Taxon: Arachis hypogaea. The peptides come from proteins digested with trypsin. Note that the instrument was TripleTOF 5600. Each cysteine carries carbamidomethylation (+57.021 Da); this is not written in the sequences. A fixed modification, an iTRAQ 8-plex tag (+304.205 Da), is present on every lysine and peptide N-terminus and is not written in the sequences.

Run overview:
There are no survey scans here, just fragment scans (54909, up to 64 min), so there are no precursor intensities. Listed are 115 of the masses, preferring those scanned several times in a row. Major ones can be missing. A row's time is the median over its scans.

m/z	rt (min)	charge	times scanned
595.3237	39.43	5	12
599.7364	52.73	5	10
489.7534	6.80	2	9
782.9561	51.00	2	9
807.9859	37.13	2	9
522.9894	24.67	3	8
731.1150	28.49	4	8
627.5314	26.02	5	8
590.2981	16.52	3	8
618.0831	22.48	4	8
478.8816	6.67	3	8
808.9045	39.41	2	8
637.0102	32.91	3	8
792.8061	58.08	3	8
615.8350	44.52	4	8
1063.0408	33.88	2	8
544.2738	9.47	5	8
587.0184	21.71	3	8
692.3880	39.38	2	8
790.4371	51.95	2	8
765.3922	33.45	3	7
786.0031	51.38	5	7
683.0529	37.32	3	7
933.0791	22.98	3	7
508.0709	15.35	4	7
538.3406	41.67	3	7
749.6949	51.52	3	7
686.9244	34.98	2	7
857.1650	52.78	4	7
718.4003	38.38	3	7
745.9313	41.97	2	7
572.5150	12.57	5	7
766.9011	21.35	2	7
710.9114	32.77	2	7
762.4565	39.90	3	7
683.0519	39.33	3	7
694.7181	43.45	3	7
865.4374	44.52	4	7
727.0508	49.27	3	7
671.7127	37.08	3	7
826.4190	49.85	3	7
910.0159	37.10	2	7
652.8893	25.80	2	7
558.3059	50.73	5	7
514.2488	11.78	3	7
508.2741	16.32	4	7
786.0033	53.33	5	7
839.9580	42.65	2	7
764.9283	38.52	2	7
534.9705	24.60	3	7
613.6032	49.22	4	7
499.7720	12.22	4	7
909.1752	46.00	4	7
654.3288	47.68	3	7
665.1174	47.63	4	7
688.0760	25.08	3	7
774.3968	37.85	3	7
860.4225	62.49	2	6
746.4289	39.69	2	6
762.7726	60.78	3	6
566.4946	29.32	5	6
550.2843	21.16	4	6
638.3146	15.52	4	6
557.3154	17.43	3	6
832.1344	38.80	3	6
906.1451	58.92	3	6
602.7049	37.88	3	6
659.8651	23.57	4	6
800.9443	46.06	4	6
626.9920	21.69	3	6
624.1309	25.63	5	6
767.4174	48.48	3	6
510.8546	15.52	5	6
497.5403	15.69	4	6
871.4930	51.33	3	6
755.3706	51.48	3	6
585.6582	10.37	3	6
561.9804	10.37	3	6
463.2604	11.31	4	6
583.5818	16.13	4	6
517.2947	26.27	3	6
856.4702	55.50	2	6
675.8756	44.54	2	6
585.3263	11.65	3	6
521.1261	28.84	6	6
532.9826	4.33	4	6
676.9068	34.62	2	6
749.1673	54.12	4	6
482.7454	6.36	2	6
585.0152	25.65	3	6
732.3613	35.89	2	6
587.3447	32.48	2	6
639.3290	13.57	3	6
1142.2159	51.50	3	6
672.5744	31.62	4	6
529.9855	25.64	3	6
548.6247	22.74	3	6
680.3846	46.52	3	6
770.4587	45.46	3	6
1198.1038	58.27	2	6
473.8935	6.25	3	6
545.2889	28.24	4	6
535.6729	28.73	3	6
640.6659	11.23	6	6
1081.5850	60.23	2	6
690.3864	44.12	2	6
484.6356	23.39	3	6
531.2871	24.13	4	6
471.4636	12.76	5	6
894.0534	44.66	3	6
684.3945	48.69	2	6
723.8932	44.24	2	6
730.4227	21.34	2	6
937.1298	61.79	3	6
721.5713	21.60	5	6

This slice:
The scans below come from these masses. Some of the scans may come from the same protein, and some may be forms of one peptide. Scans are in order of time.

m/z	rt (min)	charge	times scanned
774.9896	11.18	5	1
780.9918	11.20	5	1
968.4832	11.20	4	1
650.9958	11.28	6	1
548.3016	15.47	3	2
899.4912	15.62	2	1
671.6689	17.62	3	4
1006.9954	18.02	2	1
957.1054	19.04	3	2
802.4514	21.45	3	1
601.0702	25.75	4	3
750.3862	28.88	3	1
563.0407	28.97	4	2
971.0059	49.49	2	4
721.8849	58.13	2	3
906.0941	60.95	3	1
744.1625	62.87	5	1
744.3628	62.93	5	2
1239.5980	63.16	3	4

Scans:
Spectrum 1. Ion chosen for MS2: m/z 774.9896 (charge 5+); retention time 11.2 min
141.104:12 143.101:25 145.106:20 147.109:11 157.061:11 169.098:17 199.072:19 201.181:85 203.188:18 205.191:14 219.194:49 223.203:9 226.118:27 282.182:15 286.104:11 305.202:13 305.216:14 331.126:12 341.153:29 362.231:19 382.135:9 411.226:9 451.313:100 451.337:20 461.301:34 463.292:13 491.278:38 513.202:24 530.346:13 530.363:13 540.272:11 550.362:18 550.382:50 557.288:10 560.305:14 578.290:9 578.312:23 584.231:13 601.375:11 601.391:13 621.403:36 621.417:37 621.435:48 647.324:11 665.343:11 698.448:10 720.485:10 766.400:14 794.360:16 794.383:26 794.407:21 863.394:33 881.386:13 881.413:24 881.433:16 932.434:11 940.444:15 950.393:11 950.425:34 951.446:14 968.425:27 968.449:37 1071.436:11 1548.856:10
Marked peaks:
  282.182 internal-PAI
  331.126 internal-SEN
  362.231 b1+
  411.226 internal-PAIE
  451.313 y1+
  491.278 b2+
  550.382 y2+
  560.305 b3-H2O+
  578.312 b3+
  584.231 internal-PQDGDA
  621.417 y3+
  647.324 b4-H2O+
  665.343 b4+
  698.448 internal-APKP
  720.485 y4+
  794.383 b5+
  863.394 b6-H2O+
  881.413 b6+
  940.444 a7+
  950.425 b7-H2O+
  968.449 b7+
Matches:
* GESSESSPQDGDAPKPAIEEGGSSENVAVK - 90%
Source protein: Cytochrome b5 heme-binding domain-containing protein (Ahy_B05g074016, A0A444YXP0)

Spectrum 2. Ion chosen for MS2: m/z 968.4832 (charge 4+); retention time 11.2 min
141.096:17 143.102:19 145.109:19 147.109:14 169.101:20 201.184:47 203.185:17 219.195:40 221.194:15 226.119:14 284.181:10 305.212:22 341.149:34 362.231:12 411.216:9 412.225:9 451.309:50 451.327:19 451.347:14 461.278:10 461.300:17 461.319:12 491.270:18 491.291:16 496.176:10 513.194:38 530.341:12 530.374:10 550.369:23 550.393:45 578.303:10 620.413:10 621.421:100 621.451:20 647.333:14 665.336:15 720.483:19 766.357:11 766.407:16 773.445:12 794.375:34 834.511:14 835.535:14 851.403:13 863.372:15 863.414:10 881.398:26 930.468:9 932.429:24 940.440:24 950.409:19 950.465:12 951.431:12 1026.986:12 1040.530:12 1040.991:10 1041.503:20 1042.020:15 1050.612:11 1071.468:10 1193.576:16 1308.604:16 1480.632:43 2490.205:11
Same neutral mass as scan 1, in a different charge state and at about the same time. Recurring here: that scan's b2+, b3+, b4+, b5+, b6+, y2+, y3+ and y4+.
Marked peaks:
  305.212 cleaved tag
  362.231 b1+
  451.327 y1+
  491.270 b2+
  513.194 internal-PQDGD
  550.393 y2+
  578.303 b3+
  621.421 y3+
  647.333 b4-H2O+
  665.336 b4+
  720.483 y4+
  794.375 b5+
  863.414 b6-H2O+
  881.398 b6+
  1040.991 b15++
  1050.612 y7+
  1193.576 b9+
  1308.604 b10+
  1480.632 b12+
Matches:
* GESSESSPQDGDAPKPAIEEGGSSENVAVK - 90%
Source protein: Cytochrome b5 heme-binding domain-containing protein (Ahy_B05g074016, A0A444YXP0)

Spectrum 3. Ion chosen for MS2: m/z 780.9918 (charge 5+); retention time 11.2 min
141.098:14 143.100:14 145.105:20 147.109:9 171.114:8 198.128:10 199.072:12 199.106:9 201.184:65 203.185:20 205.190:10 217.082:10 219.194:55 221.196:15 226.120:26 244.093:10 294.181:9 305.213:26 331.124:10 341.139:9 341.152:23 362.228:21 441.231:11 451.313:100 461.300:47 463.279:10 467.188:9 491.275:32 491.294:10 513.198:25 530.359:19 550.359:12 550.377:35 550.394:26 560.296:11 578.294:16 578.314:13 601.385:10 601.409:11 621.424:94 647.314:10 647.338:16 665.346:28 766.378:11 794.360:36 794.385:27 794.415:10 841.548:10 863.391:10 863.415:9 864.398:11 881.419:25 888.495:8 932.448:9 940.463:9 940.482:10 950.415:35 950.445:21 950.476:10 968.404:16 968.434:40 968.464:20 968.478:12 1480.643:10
Marked peaks:
  244.093 internal-GDA
  305.213 cleaved tag
  331.124 internal-SEN
  362.228 b1+
  451.313 y1+
  463.279 a2+
  491.275 b2+
  513.198 internal-PQDGD
  550.394 y2+
  560.296 b3-H2O+
  578.314 b3+
  621.424 y3+
  647.338 b4-H2O+
  665.346 b4+
  794.385 b5+
  841.548 internal-PKPTI
  863.415 b6-H2O+
  881.419 b6+
  950.445 b7-H2O+
  968.434 b7+
  1480.643 b12+
Matches:
* GESSESSPQDGDAPKPTIEEGGSSENVAVK - 90%
Source protein: Cytochrome b5 heme-binding domain-containing protein (Ahy_A05g021999, A0A445CZB2)

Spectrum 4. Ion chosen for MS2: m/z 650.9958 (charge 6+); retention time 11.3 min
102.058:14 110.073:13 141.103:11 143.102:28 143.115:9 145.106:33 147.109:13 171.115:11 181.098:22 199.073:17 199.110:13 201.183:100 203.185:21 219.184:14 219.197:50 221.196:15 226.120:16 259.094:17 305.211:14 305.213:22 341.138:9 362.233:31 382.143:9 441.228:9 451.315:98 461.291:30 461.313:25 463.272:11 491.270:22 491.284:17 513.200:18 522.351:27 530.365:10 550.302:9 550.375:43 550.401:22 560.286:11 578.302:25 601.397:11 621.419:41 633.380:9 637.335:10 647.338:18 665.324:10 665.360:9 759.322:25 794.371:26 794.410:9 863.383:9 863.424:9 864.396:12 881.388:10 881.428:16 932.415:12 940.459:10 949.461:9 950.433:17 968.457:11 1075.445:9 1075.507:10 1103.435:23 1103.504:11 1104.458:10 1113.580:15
The same neutral mass as scan 3, in a different charge state and at about the same time. The peaks in common include that scan's b1+, b2+, b3+, b5+, b6+, y1+ and y3+.
Marked peaks:
  305.211 cleaved tag
  362.233 b1+
  441.228 internal-PTIE
  451.315 y1+
  463.272 a2+
  491.270 b2+
  550.302 a3+
  550.375 y2+
  560.286 b3-H2O+
  578.302 b3+
  601.397 internal-APK
  621.419 y3+
  647.338 b4-H2O+
  665.324 b4+
  794.371 b5+
  863.383 b6-H2O+
  881.428 b6+
  950.433 b7-H2O+
  968.457 b7+
Matches:
* GESSESSPQDGDAPKPTIEEGGSSENVAVK - 90%
Source protein: Cytochrome b5 heme-binding domain-containing protein (Ahy_A05g021999, A0A445CZB2)

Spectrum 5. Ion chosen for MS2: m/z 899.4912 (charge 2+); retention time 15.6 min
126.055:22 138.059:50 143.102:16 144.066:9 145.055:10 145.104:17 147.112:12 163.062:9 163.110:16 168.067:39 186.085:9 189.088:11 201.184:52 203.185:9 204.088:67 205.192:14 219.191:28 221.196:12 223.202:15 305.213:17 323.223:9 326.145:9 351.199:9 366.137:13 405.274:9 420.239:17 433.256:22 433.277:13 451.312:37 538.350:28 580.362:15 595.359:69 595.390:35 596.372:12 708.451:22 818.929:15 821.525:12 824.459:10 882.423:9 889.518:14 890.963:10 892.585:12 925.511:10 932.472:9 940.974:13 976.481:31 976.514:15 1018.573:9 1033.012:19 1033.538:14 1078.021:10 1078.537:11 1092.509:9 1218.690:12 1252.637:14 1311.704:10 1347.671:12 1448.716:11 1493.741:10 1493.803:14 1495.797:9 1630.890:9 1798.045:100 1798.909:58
Marked peaks:
  405.274 a1+
  433.277 b1+
  451.312 y1+
  580.362 y2+
  889.518 b5+
  1018.573 b6+
  1252.637 y8+
  1347.671 b9+
Matches:
* QLTLEEAEEK - 90%
Source protein: Phosphatidate cytidylyltransferase (Ahy_A04g021136, A0A445DJG5)

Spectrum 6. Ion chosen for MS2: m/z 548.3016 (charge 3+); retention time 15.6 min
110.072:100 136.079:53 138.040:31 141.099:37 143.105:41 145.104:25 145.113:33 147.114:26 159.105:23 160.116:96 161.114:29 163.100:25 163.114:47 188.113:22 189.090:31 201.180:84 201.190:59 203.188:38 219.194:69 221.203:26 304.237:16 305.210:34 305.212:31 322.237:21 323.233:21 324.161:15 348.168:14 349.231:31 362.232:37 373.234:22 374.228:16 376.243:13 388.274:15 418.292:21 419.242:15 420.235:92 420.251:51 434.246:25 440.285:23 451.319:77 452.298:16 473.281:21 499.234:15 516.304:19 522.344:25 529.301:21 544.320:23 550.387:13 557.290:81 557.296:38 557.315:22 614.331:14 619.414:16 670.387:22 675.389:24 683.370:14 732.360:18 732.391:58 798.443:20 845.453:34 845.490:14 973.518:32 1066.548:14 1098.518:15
Marked peaks:
  110.072 Imm-H
  305.212 cleaved tag
  420.235 b1+
  473.281 y4+
  529.301 a2+
  544.320 y5+
  557.296 b2+
  670.387 b3+
  732.391 y7+
  798.443 b4+
  845.453 y8+
  973.518 y9+
Matches:
* DHIQIGMAANLR - 99%
Source protein: Glycosyl hydrolase family 13 catalytic domain-containing protein (Ahy_A09g042770, A0A445BGR2)

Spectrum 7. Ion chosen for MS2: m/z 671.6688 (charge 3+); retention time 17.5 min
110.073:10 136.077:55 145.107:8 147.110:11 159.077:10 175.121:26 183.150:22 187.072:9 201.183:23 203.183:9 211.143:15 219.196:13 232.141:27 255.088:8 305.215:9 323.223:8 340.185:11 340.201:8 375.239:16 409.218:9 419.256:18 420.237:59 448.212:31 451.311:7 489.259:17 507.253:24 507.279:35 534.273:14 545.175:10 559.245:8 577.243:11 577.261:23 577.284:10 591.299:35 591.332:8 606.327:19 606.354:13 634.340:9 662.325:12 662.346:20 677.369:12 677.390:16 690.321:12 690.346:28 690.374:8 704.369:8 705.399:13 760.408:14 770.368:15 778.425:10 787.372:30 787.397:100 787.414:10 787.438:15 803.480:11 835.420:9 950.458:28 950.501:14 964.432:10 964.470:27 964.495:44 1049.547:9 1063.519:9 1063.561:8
Marked peaks:
  136.077 Imm-Y
  159.077 internal-TG
  175.121 y1+
  183.150 internal-PL-CO
  187.072 internal-GE
  211.143 internal-PL
  232.141 y2+
  305.215 cleaved tag
  340.185 internal-PLE
  420.237 b1+
  448.212 y4+
  489.259 b2-H2O+
  507.279 b2+
  559.245 y5-H2O+
  577.261 y5+
  677.369 b4+
  690.346 y6+
  760.408 b5-H2O+
  770.368 y7-NH3+
  778.425 b5+
  787.397 y7+
  950.458 y8+
  964.495 b7+
  1063.561 b8+
Matches:
* N(+0.98)SVATGEVYPLESEGR - 95%
Source protein: 3-isopropylmalate dehydratase (DS421_19g637470, A0A6B9V4X4)

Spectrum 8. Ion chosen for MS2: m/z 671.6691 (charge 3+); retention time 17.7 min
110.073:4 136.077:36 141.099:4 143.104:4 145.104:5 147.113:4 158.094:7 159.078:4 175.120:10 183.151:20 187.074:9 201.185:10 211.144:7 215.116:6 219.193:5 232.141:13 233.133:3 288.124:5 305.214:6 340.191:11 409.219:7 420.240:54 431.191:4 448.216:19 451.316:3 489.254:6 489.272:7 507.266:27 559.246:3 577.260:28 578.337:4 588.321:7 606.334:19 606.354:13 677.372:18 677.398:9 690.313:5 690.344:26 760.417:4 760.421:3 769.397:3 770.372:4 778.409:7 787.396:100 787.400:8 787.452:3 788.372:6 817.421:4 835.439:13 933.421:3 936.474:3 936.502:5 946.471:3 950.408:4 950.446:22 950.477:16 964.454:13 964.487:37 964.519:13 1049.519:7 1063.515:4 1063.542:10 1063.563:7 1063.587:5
Same precursor as scan 7 and at about the same time. Shared peaks include that scan's b8+, y1+, y2+, y4+, y5+, y6+, y7+ and y8+.
Marked peaks:
  136.077 Imm-Y
  158.094 y1-NH3+
  159.078 internal-TG
  175.120 y1+
  211.144 internal-PL
  215.116 y2-NH3+
  232.141 y2+
  305.214 cleaved tag
  420.240 b1+
  431.191 y4-NH3+
  448.216 y4+
  489.254 b2-H2O+
  507.266 b2+
  559.246 y5-H2O+
  577.260 y5+
  578.337 a3+
  588.321 b3-H2O+
  606.334 b3+
  677.372 b4+
  690.344 y6+
  760.417 b5-H2O+
  769.397 y7-H2O+
  770.372 y7-NH3+
  778.409 b5+
  787.396 y7+
  788.372 y15-H2O++
  817.421 b6-H2O+
  835.439 b6+
  933.421 y8-NH3+
  946.471 b7-H2O+
  950.446 y8+
  964.487 b7+
  1049.519 y9+
  1063.563 b8+
Matches:
* N(+0.98)SVATGEVYPLESEGR - 99%
Source protein: 3-isopropylmalate dehydratase (DS421_19g637470, A0A6B9V4X4)

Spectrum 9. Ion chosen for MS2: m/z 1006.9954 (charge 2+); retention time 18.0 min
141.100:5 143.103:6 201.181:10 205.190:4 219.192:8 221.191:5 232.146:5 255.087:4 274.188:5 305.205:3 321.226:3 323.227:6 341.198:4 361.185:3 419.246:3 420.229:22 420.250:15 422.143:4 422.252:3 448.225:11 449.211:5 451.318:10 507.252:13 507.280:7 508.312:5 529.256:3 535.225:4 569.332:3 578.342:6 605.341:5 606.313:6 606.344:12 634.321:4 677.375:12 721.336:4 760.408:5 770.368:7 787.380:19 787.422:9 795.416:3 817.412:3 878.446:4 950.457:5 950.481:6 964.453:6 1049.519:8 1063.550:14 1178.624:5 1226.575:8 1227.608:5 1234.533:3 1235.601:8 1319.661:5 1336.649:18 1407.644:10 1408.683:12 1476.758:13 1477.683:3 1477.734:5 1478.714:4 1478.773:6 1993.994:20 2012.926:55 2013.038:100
Same neutral mass as scan 7, at another charge and at about the same time. Recurring here: scan 7's b2+, b4+, b8+, y7+ and y8+.
Marked peaks:
  361.185 y3+
  507.280 b2+
  578.342 a3+
  606.344 b3+
  677.375 b4+
  760.408 b5-H2O+
  770.368 y7-NH3+
  787.380 y7+
  950.457 y8+
  1049.519 y9+
  1063.550 b8+
  1235.601 y11+
  1336.649 y12+
Matches:
* N(+0.98)SVATGEVYPLESEGR - 95%
Source protein: 3-isopropylmalate dehydratase (DS421_19g637470, A0A6B9V4X4)

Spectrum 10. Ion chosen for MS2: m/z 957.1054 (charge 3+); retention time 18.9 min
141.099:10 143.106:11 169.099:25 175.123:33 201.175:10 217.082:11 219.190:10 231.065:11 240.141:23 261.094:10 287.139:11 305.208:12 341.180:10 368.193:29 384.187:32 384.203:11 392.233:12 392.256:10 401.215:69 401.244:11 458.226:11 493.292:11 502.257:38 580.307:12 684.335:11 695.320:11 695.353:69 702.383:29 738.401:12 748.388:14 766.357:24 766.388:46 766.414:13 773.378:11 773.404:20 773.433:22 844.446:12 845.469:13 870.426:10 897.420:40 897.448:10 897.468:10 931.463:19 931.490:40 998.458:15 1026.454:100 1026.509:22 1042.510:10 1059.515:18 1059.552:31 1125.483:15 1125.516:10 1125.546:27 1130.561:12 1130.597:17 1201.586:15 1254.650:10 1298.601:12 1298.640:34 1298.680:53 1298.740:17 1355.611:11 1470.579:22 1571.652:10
Marked peaks:
  169.099 internal-PA
  217.082 internal-DT
  287.139 y2-NH3+
  341.180 internal-TPAA
  368.193 internal-PAAQ
  384.187 y3-NH3+
  401.215 y3+
  493.292 b2+
  502.257 y4+
  695.353 b4+
  702.383 y6+
  748.388 b5-H2O+
  766.388 b5+
  773.404 y7+
  844.446 y8+
  897.420 b6+
  931.490 y9+
  1026.454 b7+
  1042.510 y10-NH3+
  1059.552 y10+
  1125.546 b8+
  1130.597 y11+
  1298.680 y13+
  1355.611 b10+
  1571.652 b12+
Matches:
* STSDAMEVDDDTPAAQSAASLTPER - 99%
Source protein: DNA replication licensing factor MCM3 (Ahy_A03g010419, A0A445DM54)

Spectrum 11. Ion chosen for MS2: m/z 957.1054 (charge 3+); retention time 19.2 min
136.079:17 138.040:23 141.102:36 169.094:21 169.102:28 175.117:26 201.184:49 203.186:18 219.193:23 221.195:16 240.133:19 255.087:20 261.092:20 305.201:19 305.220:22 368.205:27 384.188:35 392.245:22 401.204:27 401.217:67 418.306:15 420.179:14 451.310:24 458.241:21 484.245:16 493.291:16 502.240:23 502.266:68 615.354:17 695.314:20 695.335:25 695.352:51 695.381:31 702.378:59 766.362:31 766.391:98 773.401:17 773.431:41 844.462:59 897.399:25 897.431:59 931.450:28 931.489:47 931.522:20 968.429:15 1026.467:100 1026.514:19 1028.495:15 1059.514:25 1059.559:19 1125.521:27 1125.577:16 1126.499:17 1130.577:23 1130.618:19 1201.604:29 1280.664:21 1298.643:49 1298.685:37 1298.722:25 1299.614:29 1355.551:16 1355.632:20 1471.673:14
Same precursor as scan 10 and at about the same time. The peaks in common include scan 10's y4+, y6+, y7+, y8+, y9+, y10+, y11+ and y13+.
Marked peaks:
  175.117 y1+
  240.133 internal-PAA
  261.092 internal-ME
  384.188 y3-NH3+
  392.245 b1+
  401.217 y3+
  484.245 y4-H2O+
  493.291 b2+
  502.266 y4+
  615.354 y5+
  695.352 b4+
  702.378 y6+
  766.391 b5+
  773.401 y7+
  844.462 y8+
  897.431 b6+
  931.489 y9+
  1026.467 b7+
  1059.559 y10+
  1125.521 b8+
  1130.577 y11+
  1201.604 y12+
  1280.664 y13-H2O+
  1298.685 y13+
Matches:
* STSDAMEVDDDTPAAQSAASLTPER - 99%
Source protein: DNA replication licensing factor MCM3 (Ahy_A03g010419, A0A445DM54)

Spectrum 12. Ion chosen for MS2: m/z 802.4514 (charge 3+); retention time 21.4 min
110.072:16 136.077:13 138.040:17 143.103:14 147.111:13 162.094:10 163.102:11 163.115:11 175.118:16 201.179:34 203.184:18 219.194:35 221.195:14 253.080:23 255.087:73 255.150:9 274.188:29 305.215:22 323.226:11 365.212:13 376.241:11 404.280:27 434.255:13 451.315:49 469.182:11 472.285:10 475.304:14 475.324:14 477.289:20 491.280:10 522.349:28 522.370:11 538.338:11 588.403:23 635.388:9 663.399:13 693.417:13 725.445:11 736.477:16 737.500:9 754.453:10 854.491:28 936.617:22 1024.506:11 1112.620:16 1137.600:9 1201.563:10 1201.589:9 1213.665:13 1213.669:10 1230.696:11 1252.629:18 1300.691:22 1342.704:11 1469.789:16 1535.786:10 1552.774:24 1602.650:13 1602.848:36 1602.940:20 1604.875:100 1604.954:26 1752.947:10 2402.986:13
Marked peaks:
  110.072 Imm-H
  305.215 cleaved tag
  404.280 b1+
  451.315 y1+
  475.324 b2+
  477.289 b6++
  522.349 y2+
  588.403 b3+
  736.477 y4+
  854.491 b5+
  936.617 y6+
  1213.665 b8+
  1469.789 b10+
  1752.947 b13-H2O+
Matches:
* VAIHEVMEQQTVTIAK - 99%
Source protein: DNA replication licensing factor MCM3 (Ahy_A03g010419, A0A445DM54)

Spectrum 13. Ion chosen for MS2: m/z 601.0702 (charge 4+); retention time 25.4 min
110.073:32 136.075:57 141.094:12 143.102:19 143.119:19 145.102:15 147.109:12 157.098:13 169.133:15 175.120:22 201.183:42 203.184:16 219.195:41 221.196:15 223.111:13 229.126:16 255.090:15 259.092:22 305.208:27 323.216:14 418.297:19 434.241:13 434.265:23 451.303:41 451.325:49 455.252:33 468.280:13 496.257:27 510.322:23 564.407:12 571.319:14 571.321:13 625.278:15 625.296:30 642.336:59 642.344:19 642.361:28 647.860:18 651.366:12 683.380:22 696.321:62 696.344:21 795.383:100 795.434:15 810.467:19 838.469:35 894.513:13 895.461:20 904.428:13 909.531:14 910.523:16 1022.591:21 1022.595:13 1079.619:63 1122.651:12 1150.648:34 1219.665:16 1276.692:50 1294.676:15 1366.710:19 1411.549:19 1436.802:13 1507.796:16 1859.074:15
Marked peaks:
  110.073 Imm-H
  136.075 Imm-Y
  175.120 y1+
  229.126 y2-NH3+
  455.252 b6++
  496.257 y4+
  571.319 b2+
  625.296 y5+
  642.344 b3+
  647.860 b11++
  683.380 b12++
  696.321 y6+
  838.469 b5+
  1022.595 b7+
  1079.619 b8+
  1150.648 b9+
  1219.665 b10-H2O+
  1276.692 b11-H2O+
  1436.802 b13+
  1507.796 b14+
Matches:
* EHAPVALGASGAAAVVAESYAR - 99%
Source protein: 3-isopropylmalate dehydratase (DS421_19g637470, A0A6B9V4X4)

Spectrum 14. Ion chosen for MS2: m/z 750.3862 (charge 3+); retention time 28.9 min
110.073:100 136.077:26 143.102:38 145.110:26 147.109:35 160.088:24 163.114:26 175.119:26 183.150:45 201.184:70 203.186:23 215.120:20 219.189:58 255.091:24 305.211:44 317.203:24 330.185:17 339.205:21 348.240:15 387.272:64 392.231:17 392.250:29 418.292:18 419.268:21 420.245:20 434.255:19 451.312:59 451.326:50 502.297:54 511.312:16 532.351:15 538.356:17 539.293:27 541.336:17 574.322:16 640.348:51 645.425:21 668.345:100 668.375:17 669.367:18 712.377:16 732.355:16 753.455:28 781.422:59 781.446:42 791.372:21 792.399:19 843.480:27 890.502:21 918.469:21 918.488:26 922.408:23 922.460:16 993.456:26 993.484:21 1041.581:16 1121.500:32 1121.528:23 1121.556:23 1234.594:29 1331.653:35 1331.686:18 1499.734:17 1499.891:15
Marked peaks:
  110.073 Imm-H
  175.119 y1+
  305.211 cleaved tag
  387.272 y3+
  392.250 b1+
  502.297 y4+
  511.312 a2+
  668.345 b3+
  781.446 b4+
  890.502 a5+
  918.488 b5+
  993.456 y9+
  1121.528 y10+
  1234.594 y11+
  1331.653 y12+
Matches:
* SFELHPIQAMSSDDLVR - 99%
Source protein: Glycosyl hydrolase family 13 catalytic domain-containing protein (Ahy_A09g042770, A0A445BGR2)

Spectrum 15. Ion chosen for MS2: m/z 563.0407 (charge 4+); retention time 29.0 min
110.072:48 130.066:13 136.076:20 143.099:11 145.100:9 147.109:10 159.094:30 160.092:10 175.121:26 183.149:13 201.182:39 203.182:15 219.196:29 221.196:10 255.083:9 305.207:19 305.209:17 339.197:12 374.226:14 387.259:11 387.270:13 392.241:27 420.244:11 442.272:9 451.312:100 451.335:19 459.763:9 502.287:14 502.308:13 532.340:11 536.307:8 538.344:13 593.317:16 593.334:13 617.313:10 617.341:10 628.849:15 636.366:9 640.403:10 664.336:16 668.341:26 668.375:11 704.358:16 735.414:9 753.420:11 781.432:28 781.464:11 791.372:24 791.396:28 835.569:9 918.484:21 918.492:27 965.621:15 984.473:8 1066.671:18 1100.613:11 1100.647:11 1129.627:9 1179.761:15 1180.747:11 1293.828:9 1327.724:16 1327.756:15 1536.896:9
The same neutral mass as scan 14, in a different charge state and at about the same time. Shared peaks include scan 14's b1+, b4+, b5+, y1+, y3+ and y4+.
Marked peaks:
  110.072 Imm-H
  175.121 y1+
  387.270 y3+
  392.241 b1+
  502.308 y4+
  617.313 y5+
  628.849 b8++
  704.358 y6+
  781.432 b4+
  791.396 y7+
  918.492 b5+
  1327.724 b9+
Matches:
* SFELHPIQAMSSDDLVR - 99%
Source protein: Glycosyl hydrolase family 13 catalytic domain-containing protein (Ahy_A09g042770, A0A445BGR2)

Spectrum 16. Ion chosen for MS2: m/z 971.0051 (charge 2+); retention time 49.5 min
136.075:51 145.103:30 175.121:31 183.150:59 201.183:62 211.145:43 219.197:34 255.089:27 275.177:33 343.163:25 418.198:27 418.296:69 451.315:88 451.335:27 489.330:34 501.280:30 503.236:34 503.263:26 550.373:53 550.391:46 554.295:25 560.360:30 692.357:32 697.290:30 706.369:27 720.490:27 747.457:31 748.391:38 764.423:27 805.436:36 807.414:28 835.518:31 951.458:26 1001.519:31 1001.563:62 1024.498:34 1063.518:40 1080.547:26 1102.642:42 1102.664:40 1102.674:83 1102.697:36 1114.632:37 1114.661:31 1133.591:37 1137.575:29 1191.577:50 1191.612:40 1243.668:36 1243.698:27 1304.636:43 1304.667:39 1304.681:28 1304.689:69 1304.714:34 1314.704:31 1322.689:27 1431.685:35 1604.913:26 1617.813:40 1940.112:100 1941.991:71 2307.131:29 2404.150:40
Marked peaks:
  136.075 Imm-Y
  805.436 b6+
  1001.563 b8+
  1114.632 b9+
  1243.698 b10+
  1314.704 b11+
Matches:
* SIGDAGPVIEAGGIFAY - 60%
* ISMSMNHKNNR picked at isotope +1 - 10%
The fragments do not clearly separate these candidates.
Source protein: 3-isopropylmalate dehydratase (DS421_19g637470, A0A6B9V4X4), if the peptide is right

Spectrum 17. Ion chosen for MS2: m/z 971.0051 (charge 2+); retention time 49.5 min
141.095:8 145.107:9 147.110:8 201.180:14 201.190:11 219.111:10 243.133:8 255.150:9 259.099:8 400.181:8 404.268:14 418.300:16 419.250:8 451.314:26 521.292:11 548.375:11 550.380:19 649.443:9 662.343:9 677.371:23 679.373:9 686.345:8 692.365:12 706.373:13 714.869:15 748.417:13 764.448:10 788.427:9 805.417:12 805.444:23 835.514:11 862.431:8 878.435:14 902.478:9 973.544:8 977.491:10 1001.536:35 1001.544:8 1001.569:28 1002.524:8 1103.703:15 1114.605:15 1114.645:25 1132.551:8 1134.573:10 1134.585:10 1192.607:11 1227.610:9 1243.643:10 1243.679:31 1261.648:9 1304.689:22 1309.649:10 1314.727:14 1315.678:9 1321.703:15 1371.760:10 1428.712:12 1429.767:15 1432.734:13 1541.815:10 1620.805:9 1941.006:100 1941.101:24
Marked peaks:
  400.181 y3+
  677.371 b4+
  748.417 b5+
  805.444 b6+
  902.478 b7+
  1001.569 b8+
  1114.645 b9+
  1243.679 b10+
  1314.727 b11+
  1371.760 b12+
Matches:
* SIGDAGPVIEAGGIFAY - 98%
Source protein: 3-isopropylmalate dehydratase (DS421_19g637470, A0A6B9V4X4)

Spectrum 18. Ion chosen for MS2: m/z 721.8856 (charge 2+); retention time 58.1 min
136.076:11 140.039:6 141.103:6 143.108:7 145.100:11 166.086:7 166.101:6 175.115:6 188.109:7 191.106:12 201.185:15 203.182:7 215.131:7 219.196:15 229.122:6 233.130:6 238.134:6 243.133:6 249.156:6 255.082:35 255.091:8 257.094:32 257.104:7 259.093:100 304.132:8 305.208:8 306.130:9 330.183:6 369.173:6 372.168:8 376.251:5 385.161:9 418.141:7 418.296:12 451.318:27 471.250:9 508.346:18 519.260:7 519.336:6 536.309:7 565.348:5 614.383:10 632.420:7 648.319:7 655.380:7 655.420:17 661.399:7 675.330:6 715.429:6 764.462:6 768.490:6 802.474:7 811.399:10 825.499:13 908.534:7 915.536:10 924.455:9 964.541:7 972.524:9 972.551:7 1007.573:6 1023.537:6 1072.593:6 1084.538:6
Marked peaks: -
Matches: no confident match

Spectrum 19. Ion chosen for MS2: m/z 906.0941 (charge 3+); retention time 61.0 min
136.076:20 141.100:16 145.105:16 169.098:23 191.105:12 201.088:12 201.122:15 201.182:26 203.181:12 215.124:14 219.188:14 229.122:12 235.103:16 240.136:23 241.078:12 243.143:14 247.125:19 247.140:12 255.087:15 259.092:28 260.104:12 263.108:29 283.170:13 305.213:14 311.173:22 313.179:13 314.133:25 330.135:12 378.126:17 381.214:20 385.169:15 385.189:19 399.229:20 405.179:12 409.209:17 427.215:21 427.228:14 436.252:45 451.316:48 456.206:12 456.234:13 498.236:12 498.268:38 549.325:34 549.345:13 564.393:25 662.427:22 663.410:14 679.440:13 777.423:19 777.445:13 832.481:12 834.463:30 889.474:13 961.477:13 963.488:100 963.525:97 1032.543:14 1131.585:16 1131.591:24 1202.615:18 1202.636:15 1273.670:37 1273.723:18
Marked peaks:
  229.122 y2-H2O+
  247.125 y2+
  305.213 cleaved tag
  378.126 internal-DFD
  436.252 b1+
  549.345 b2+
  662.427 b3+
  777.445 b4+
  834.463 b5+
  963.525 b6+
  1131.591 b8+
  1202.636 b9+
  1273.670 b10+
Matches:
* MLIDGEPAAALEEEATDFDFDL - 90%
Source protein: Glutathione reductase (Ahy_A05g021745, A0A445CYF4)

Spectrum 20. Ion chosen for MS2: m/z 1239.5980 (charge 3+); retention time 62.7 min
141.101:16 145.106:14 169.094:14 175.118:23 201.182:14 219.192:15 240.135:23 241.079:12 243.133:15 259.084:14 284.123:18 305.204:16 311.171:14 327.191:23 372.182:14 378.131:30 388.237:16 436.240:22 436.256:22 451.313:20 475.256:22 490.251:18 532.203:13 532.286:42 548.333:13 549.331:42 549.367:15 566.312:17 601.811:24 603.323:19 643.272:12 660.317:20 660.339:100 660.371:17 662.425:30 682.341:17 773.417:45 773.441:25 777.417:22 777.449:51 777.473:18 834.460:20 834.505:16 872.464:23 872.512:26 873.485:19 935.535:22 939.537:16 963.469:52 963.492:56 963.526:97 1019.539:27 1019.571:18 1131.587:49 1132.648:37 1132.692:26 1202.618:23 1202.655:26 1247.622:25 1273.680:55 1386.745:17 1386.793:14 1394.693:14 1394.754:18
Against scan 19, the neutral mass is about 1000.51 Da heavier. Shared peaks include that scan's b1+, b3+, b4+, b5+, b6+, b8+, b9+ and b10+.
Marked peaks:
  175.118 y1+
  240.135 internal-PAA
  243.133 internal-LE
  284.123 internal-GEP
  311.171 internal-PAAA
  378.131 internal-DFD
  388.237 y4+
  436.256 b1+
  475.256 y5+
  532.286 y6+
  549.331 b2+
  603.323 y7+
  660.339 y8+
  662.425 b3+
  773.417 y9+
  777.449 b4+
  834.460 b5+
  963.469 y19-H2O++
  963.526 b6+
  1019.571 y11+
  1131.587 b8+
  1132.648 y12+
  1202.655 b9+
  1273.680 b10+
  1386.745 b11+
  1394.754 y14+
Matches:
* MLIDGEPAAALEEEATDFDFDLFVIGAGSGGVR - 99%
Source protein: Glutathione reductase (Ahy_A05g021745, A0A445CYF4)

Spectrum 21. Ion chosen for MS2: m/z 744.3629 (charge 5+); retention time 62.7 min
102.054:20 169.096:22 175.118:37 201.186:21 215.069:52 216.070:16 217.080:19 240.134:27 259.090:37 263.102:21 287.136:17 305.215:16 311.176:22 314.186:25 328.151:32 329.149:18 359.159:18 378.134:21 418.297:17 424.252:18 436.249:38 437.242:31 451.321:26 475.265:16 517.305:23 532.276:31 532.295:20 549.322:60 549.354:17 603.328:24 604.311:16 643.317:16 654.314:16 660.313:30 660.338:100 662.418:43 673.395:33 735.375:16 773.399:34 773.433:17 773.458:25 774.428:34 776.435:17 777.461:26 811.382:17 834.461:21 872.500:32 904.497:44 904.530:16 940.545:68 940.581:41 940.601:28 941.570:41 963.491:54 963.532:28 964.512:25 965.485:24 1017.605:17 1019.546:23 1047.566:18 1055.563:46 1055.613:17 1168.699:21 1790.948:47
Marked peaks:
  102.054 Imm-E
  175.118 y1+
  240.134 internal-PAA
  314.186 y3-NH3+
  424.252 internal-PAAAL
  436.249 b1+
  475.265 y5+
  532.276 y6+
  603.328 y7+
  643.317 y8-NH3+
  660.338 y8+
  662.418 b3+
  773.433 y9+
  777.461 b4+
  834.461 b5+
  872.500 y10+
  963.491 y19-H2O++
  1019.546 y11+
Matches:
* MLIDGEPAAALEEEATDFDFDLFVIGAGSGGVR picked at isotope +1 - 90%
Source protein: Glutathione reductase (Ahy_A05g021745, A0A445CYF4)

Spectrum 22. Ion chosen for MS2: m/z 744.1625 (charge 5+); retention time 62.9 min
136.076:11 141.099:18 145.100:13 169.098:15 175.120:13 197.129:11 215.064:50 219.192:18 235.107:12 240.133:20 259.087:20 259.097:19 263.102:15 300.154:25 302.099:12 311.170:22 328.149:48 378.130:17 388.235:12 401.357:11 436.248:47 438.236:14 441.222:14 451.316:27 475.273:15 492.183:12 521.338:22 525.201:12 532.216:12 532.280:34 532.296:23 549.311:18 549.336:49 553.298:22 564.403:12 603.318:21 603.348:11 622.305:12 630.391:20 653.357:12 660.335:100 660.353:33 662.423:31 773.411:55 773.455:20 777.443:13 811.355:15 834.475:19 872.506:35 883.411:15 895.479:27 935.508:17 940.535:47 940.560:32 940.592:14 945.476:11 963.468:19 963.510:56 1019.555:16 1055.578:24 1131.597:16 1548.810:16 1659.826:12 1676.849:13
The same neutral mass as scan 20, at another charge and at about the same time. Recurring here: that scan's b8+, y1+, y4+, y6+, y7+, y8+, y9+ and y11+.
Marked peaks:
  175.120 y1+
  240.133 internal-PAA
  302.099 internal-DGE
  311.170 internal-PAAA
  378.130 internal-DFD
  388.235 y4+
  436.248 b1+
  521.338 a2+
  532.280 y6+
  549.336 b2+
  553.298 internal-PAAALE
  603.318 y7+
  660.335 y8+
  662.423 b3+
  773.411 y9+
  777.443 b4+
  834.475 b5+
  872.506 y10+
  935.508 a6+
  963.468 y19-H2O++
  963.510 b6+
  1019.555 y11+
  1131.597 b8+
Matches:
* MLIDGEPAAALEEEATDFDFDLFVIGAGSGGVR - 90%
Source protein: Glutathione reductase (Ahy_A05g021745, A0A445CYF4)

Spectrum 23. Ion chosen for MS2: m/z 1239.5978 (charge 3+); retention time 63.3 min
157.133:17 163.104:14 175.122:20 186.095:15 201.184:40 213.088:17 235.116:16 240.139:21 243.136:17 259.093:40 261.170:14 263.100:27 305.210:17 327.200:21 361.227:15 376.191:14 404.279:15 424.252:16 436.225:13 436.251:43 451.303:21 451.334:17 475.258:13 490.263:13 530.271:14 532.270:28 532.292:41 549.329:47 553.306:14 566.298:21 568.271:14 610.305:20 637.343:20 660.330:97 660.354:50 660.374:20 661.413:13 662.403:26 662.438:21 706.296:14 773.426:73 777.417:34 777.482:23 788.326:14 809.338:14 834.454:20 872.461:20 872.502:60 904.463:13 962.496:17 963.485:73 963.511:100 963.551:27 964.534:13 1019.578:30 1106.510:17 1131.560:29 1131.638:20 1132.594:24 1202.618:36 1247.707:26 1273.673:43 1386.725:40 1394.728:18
The same precursor as scan 20. Shared peaks include that scan's b10+, y1+, y5+, y6+, y8+, y9+, y11+ and y14+.
Marked peaks:
  175.122 y1+
  305.210 cleaved tag
  327.200 internal-AAAL
  424.252 internal-PAAAL
  436.251 b1+
  475.258 y5+
  532.292 y6+
  549.329 b2+
  660.354 y8+
  773.426 y9+
  834.454 b5+
  872.502 y10+
  963.485 y19-H2O++
  963.511 b6+
  1019.578 y11+
  1202.618 b9+
  1273.673 b10+
  1394.728 y14+
Matches:
* MLIDGEPAAALEEEATDFDFDLFVIGAGSGGVR - 90%
Source protein: Glutathione reductase (Ahy_A05g021745, A0A445CYF4)

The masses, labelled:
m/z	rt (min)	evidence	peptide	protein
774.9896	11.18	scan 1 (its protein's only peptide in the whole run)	GESSESSPQDGDAPKPAIEEGGSSENVAVK	Cytochrome b5 heme-binding domain-containing protein (A0A444YXP0) (rests on one peptide)
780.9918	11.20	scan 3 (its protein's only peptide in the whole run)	GESSESSPQDGDAPKPTIEEGGSSENVAVK	Cytochrome b5 heme-binding domain-containing protein (A0A445CZB2) (rests on one peptide)
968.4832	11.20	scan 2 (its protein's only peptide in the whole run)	GESSESSPQDGDAPKPAIEEGGSSENVAVK	Cytochrome b5 heme-binding domain-containing protein (A0A444YXP0) (rests on one peptide)
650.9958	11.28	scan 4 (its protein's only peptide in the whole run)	GESSESSPQDGDAPKPTIEEGGSSENVAVK	Cytochrome b5 heme-binding domain-containing protein (A0A445CZB2) (rests on one peptide)
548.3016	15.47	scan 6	DHIQIGMAANLR	Glycosyl hydrolase family 13 catalytic domain-containing protein (A0A445BGR2)
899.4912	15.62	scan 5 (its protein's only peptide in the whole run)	QLTLEEAEEK	Phosphatidate cytidylyltransferase (A0A445DJG5) (rests on one peptide)
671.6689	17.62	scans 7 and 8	N(+0.98)SVATGEVYPLESEGR	3-isopropylmalate dehydratase (A0A6B9V4X4)
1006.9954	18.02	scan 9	N(+0.98)SVATGEVYPLESEGR	3-isopropylmalate dehydratase (A0A6B9V4X4)
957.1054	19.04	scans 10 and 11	STSDAMEVDDDTPAAQSAASLTPER	DNA replication licensing factor MCM3 (A0A445DM54)
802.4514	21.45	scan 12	VAIHEVMEQQTVTIAK	DNA replication licensing factor MCM3 (A0A445DM54)
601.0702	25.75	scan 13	EHAPVALGASGAAAVVAESYAR	3-isopropylmalate dehydratase (A0A6B9V4X4)
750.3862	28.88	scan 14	SFELHPIQAMSSDDLVR	Glycosyl hydrolase family 13 catalytic domain-containing protein (A0A445BGR2)
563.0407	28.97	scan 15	SFELHPIQAMSSDDLVR	Glycosyl hydrolase family 13 catalytic domain-containing protein (A0A445BGR2)
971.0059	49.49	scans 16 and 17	SIGDAGPVIEAGGIFAY	3-isopropylmalate dehydratase (A0A6B9V4X4)
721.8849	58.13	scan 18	unknown	-
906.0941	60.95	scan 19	MLIDGEPAAALEEEATDFDFDL	Glutathione reductase (A0A445CYF4)
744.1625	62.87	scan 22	MLIDGEPAAALEEEATDFDFDLFVIGAGSGGVR	Glutathione reductase (A0A445CYF4)
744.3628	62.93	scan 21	MLIDGEPAAALEEEATDFDFDLFVIGAGSGGVR picked at isotope +1	Glutathione reductase (A0A445CYF4)
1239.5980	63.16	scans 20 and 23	MLIDGEPAAALEEEATDFDFDLFVIGAGSGGVR	Glutathione reductase (A0A445CYF4)

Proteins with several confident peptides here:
- Scans 6, 14 and 15: 2 peptides of Glycosyl hydrolase family 13 catalytic domain-containing protein (Ahy_A09g042770, A0A445BGR2). These scans cover residues 666-677 and 920-936 of its 963 residues.
- Scans 7, 8, 9, 13 and 17: 3 peptides of 3-isopropylmalate dehydratase (DS421_19g637470, A0A6B9V4X4). These scans cover residues 156-177, 182-197 and 230-246 of its 256 residues. Scan 16 may belong here too.
- Scans 10, 11 and 12: 2 peptides of DNA replication licensing factor MCM3 (Ahy_A03g010419, A0A445DM54). These scans cover residues 414-429 and 687-711 of its 776 residues.
- Scans 19, 20, 21, 22 and 23: 2 peptides of Glutathione reductase (Ahy_A05g021745, A0A445CYF4). These scans cover residues 5-37 of its 510 residues.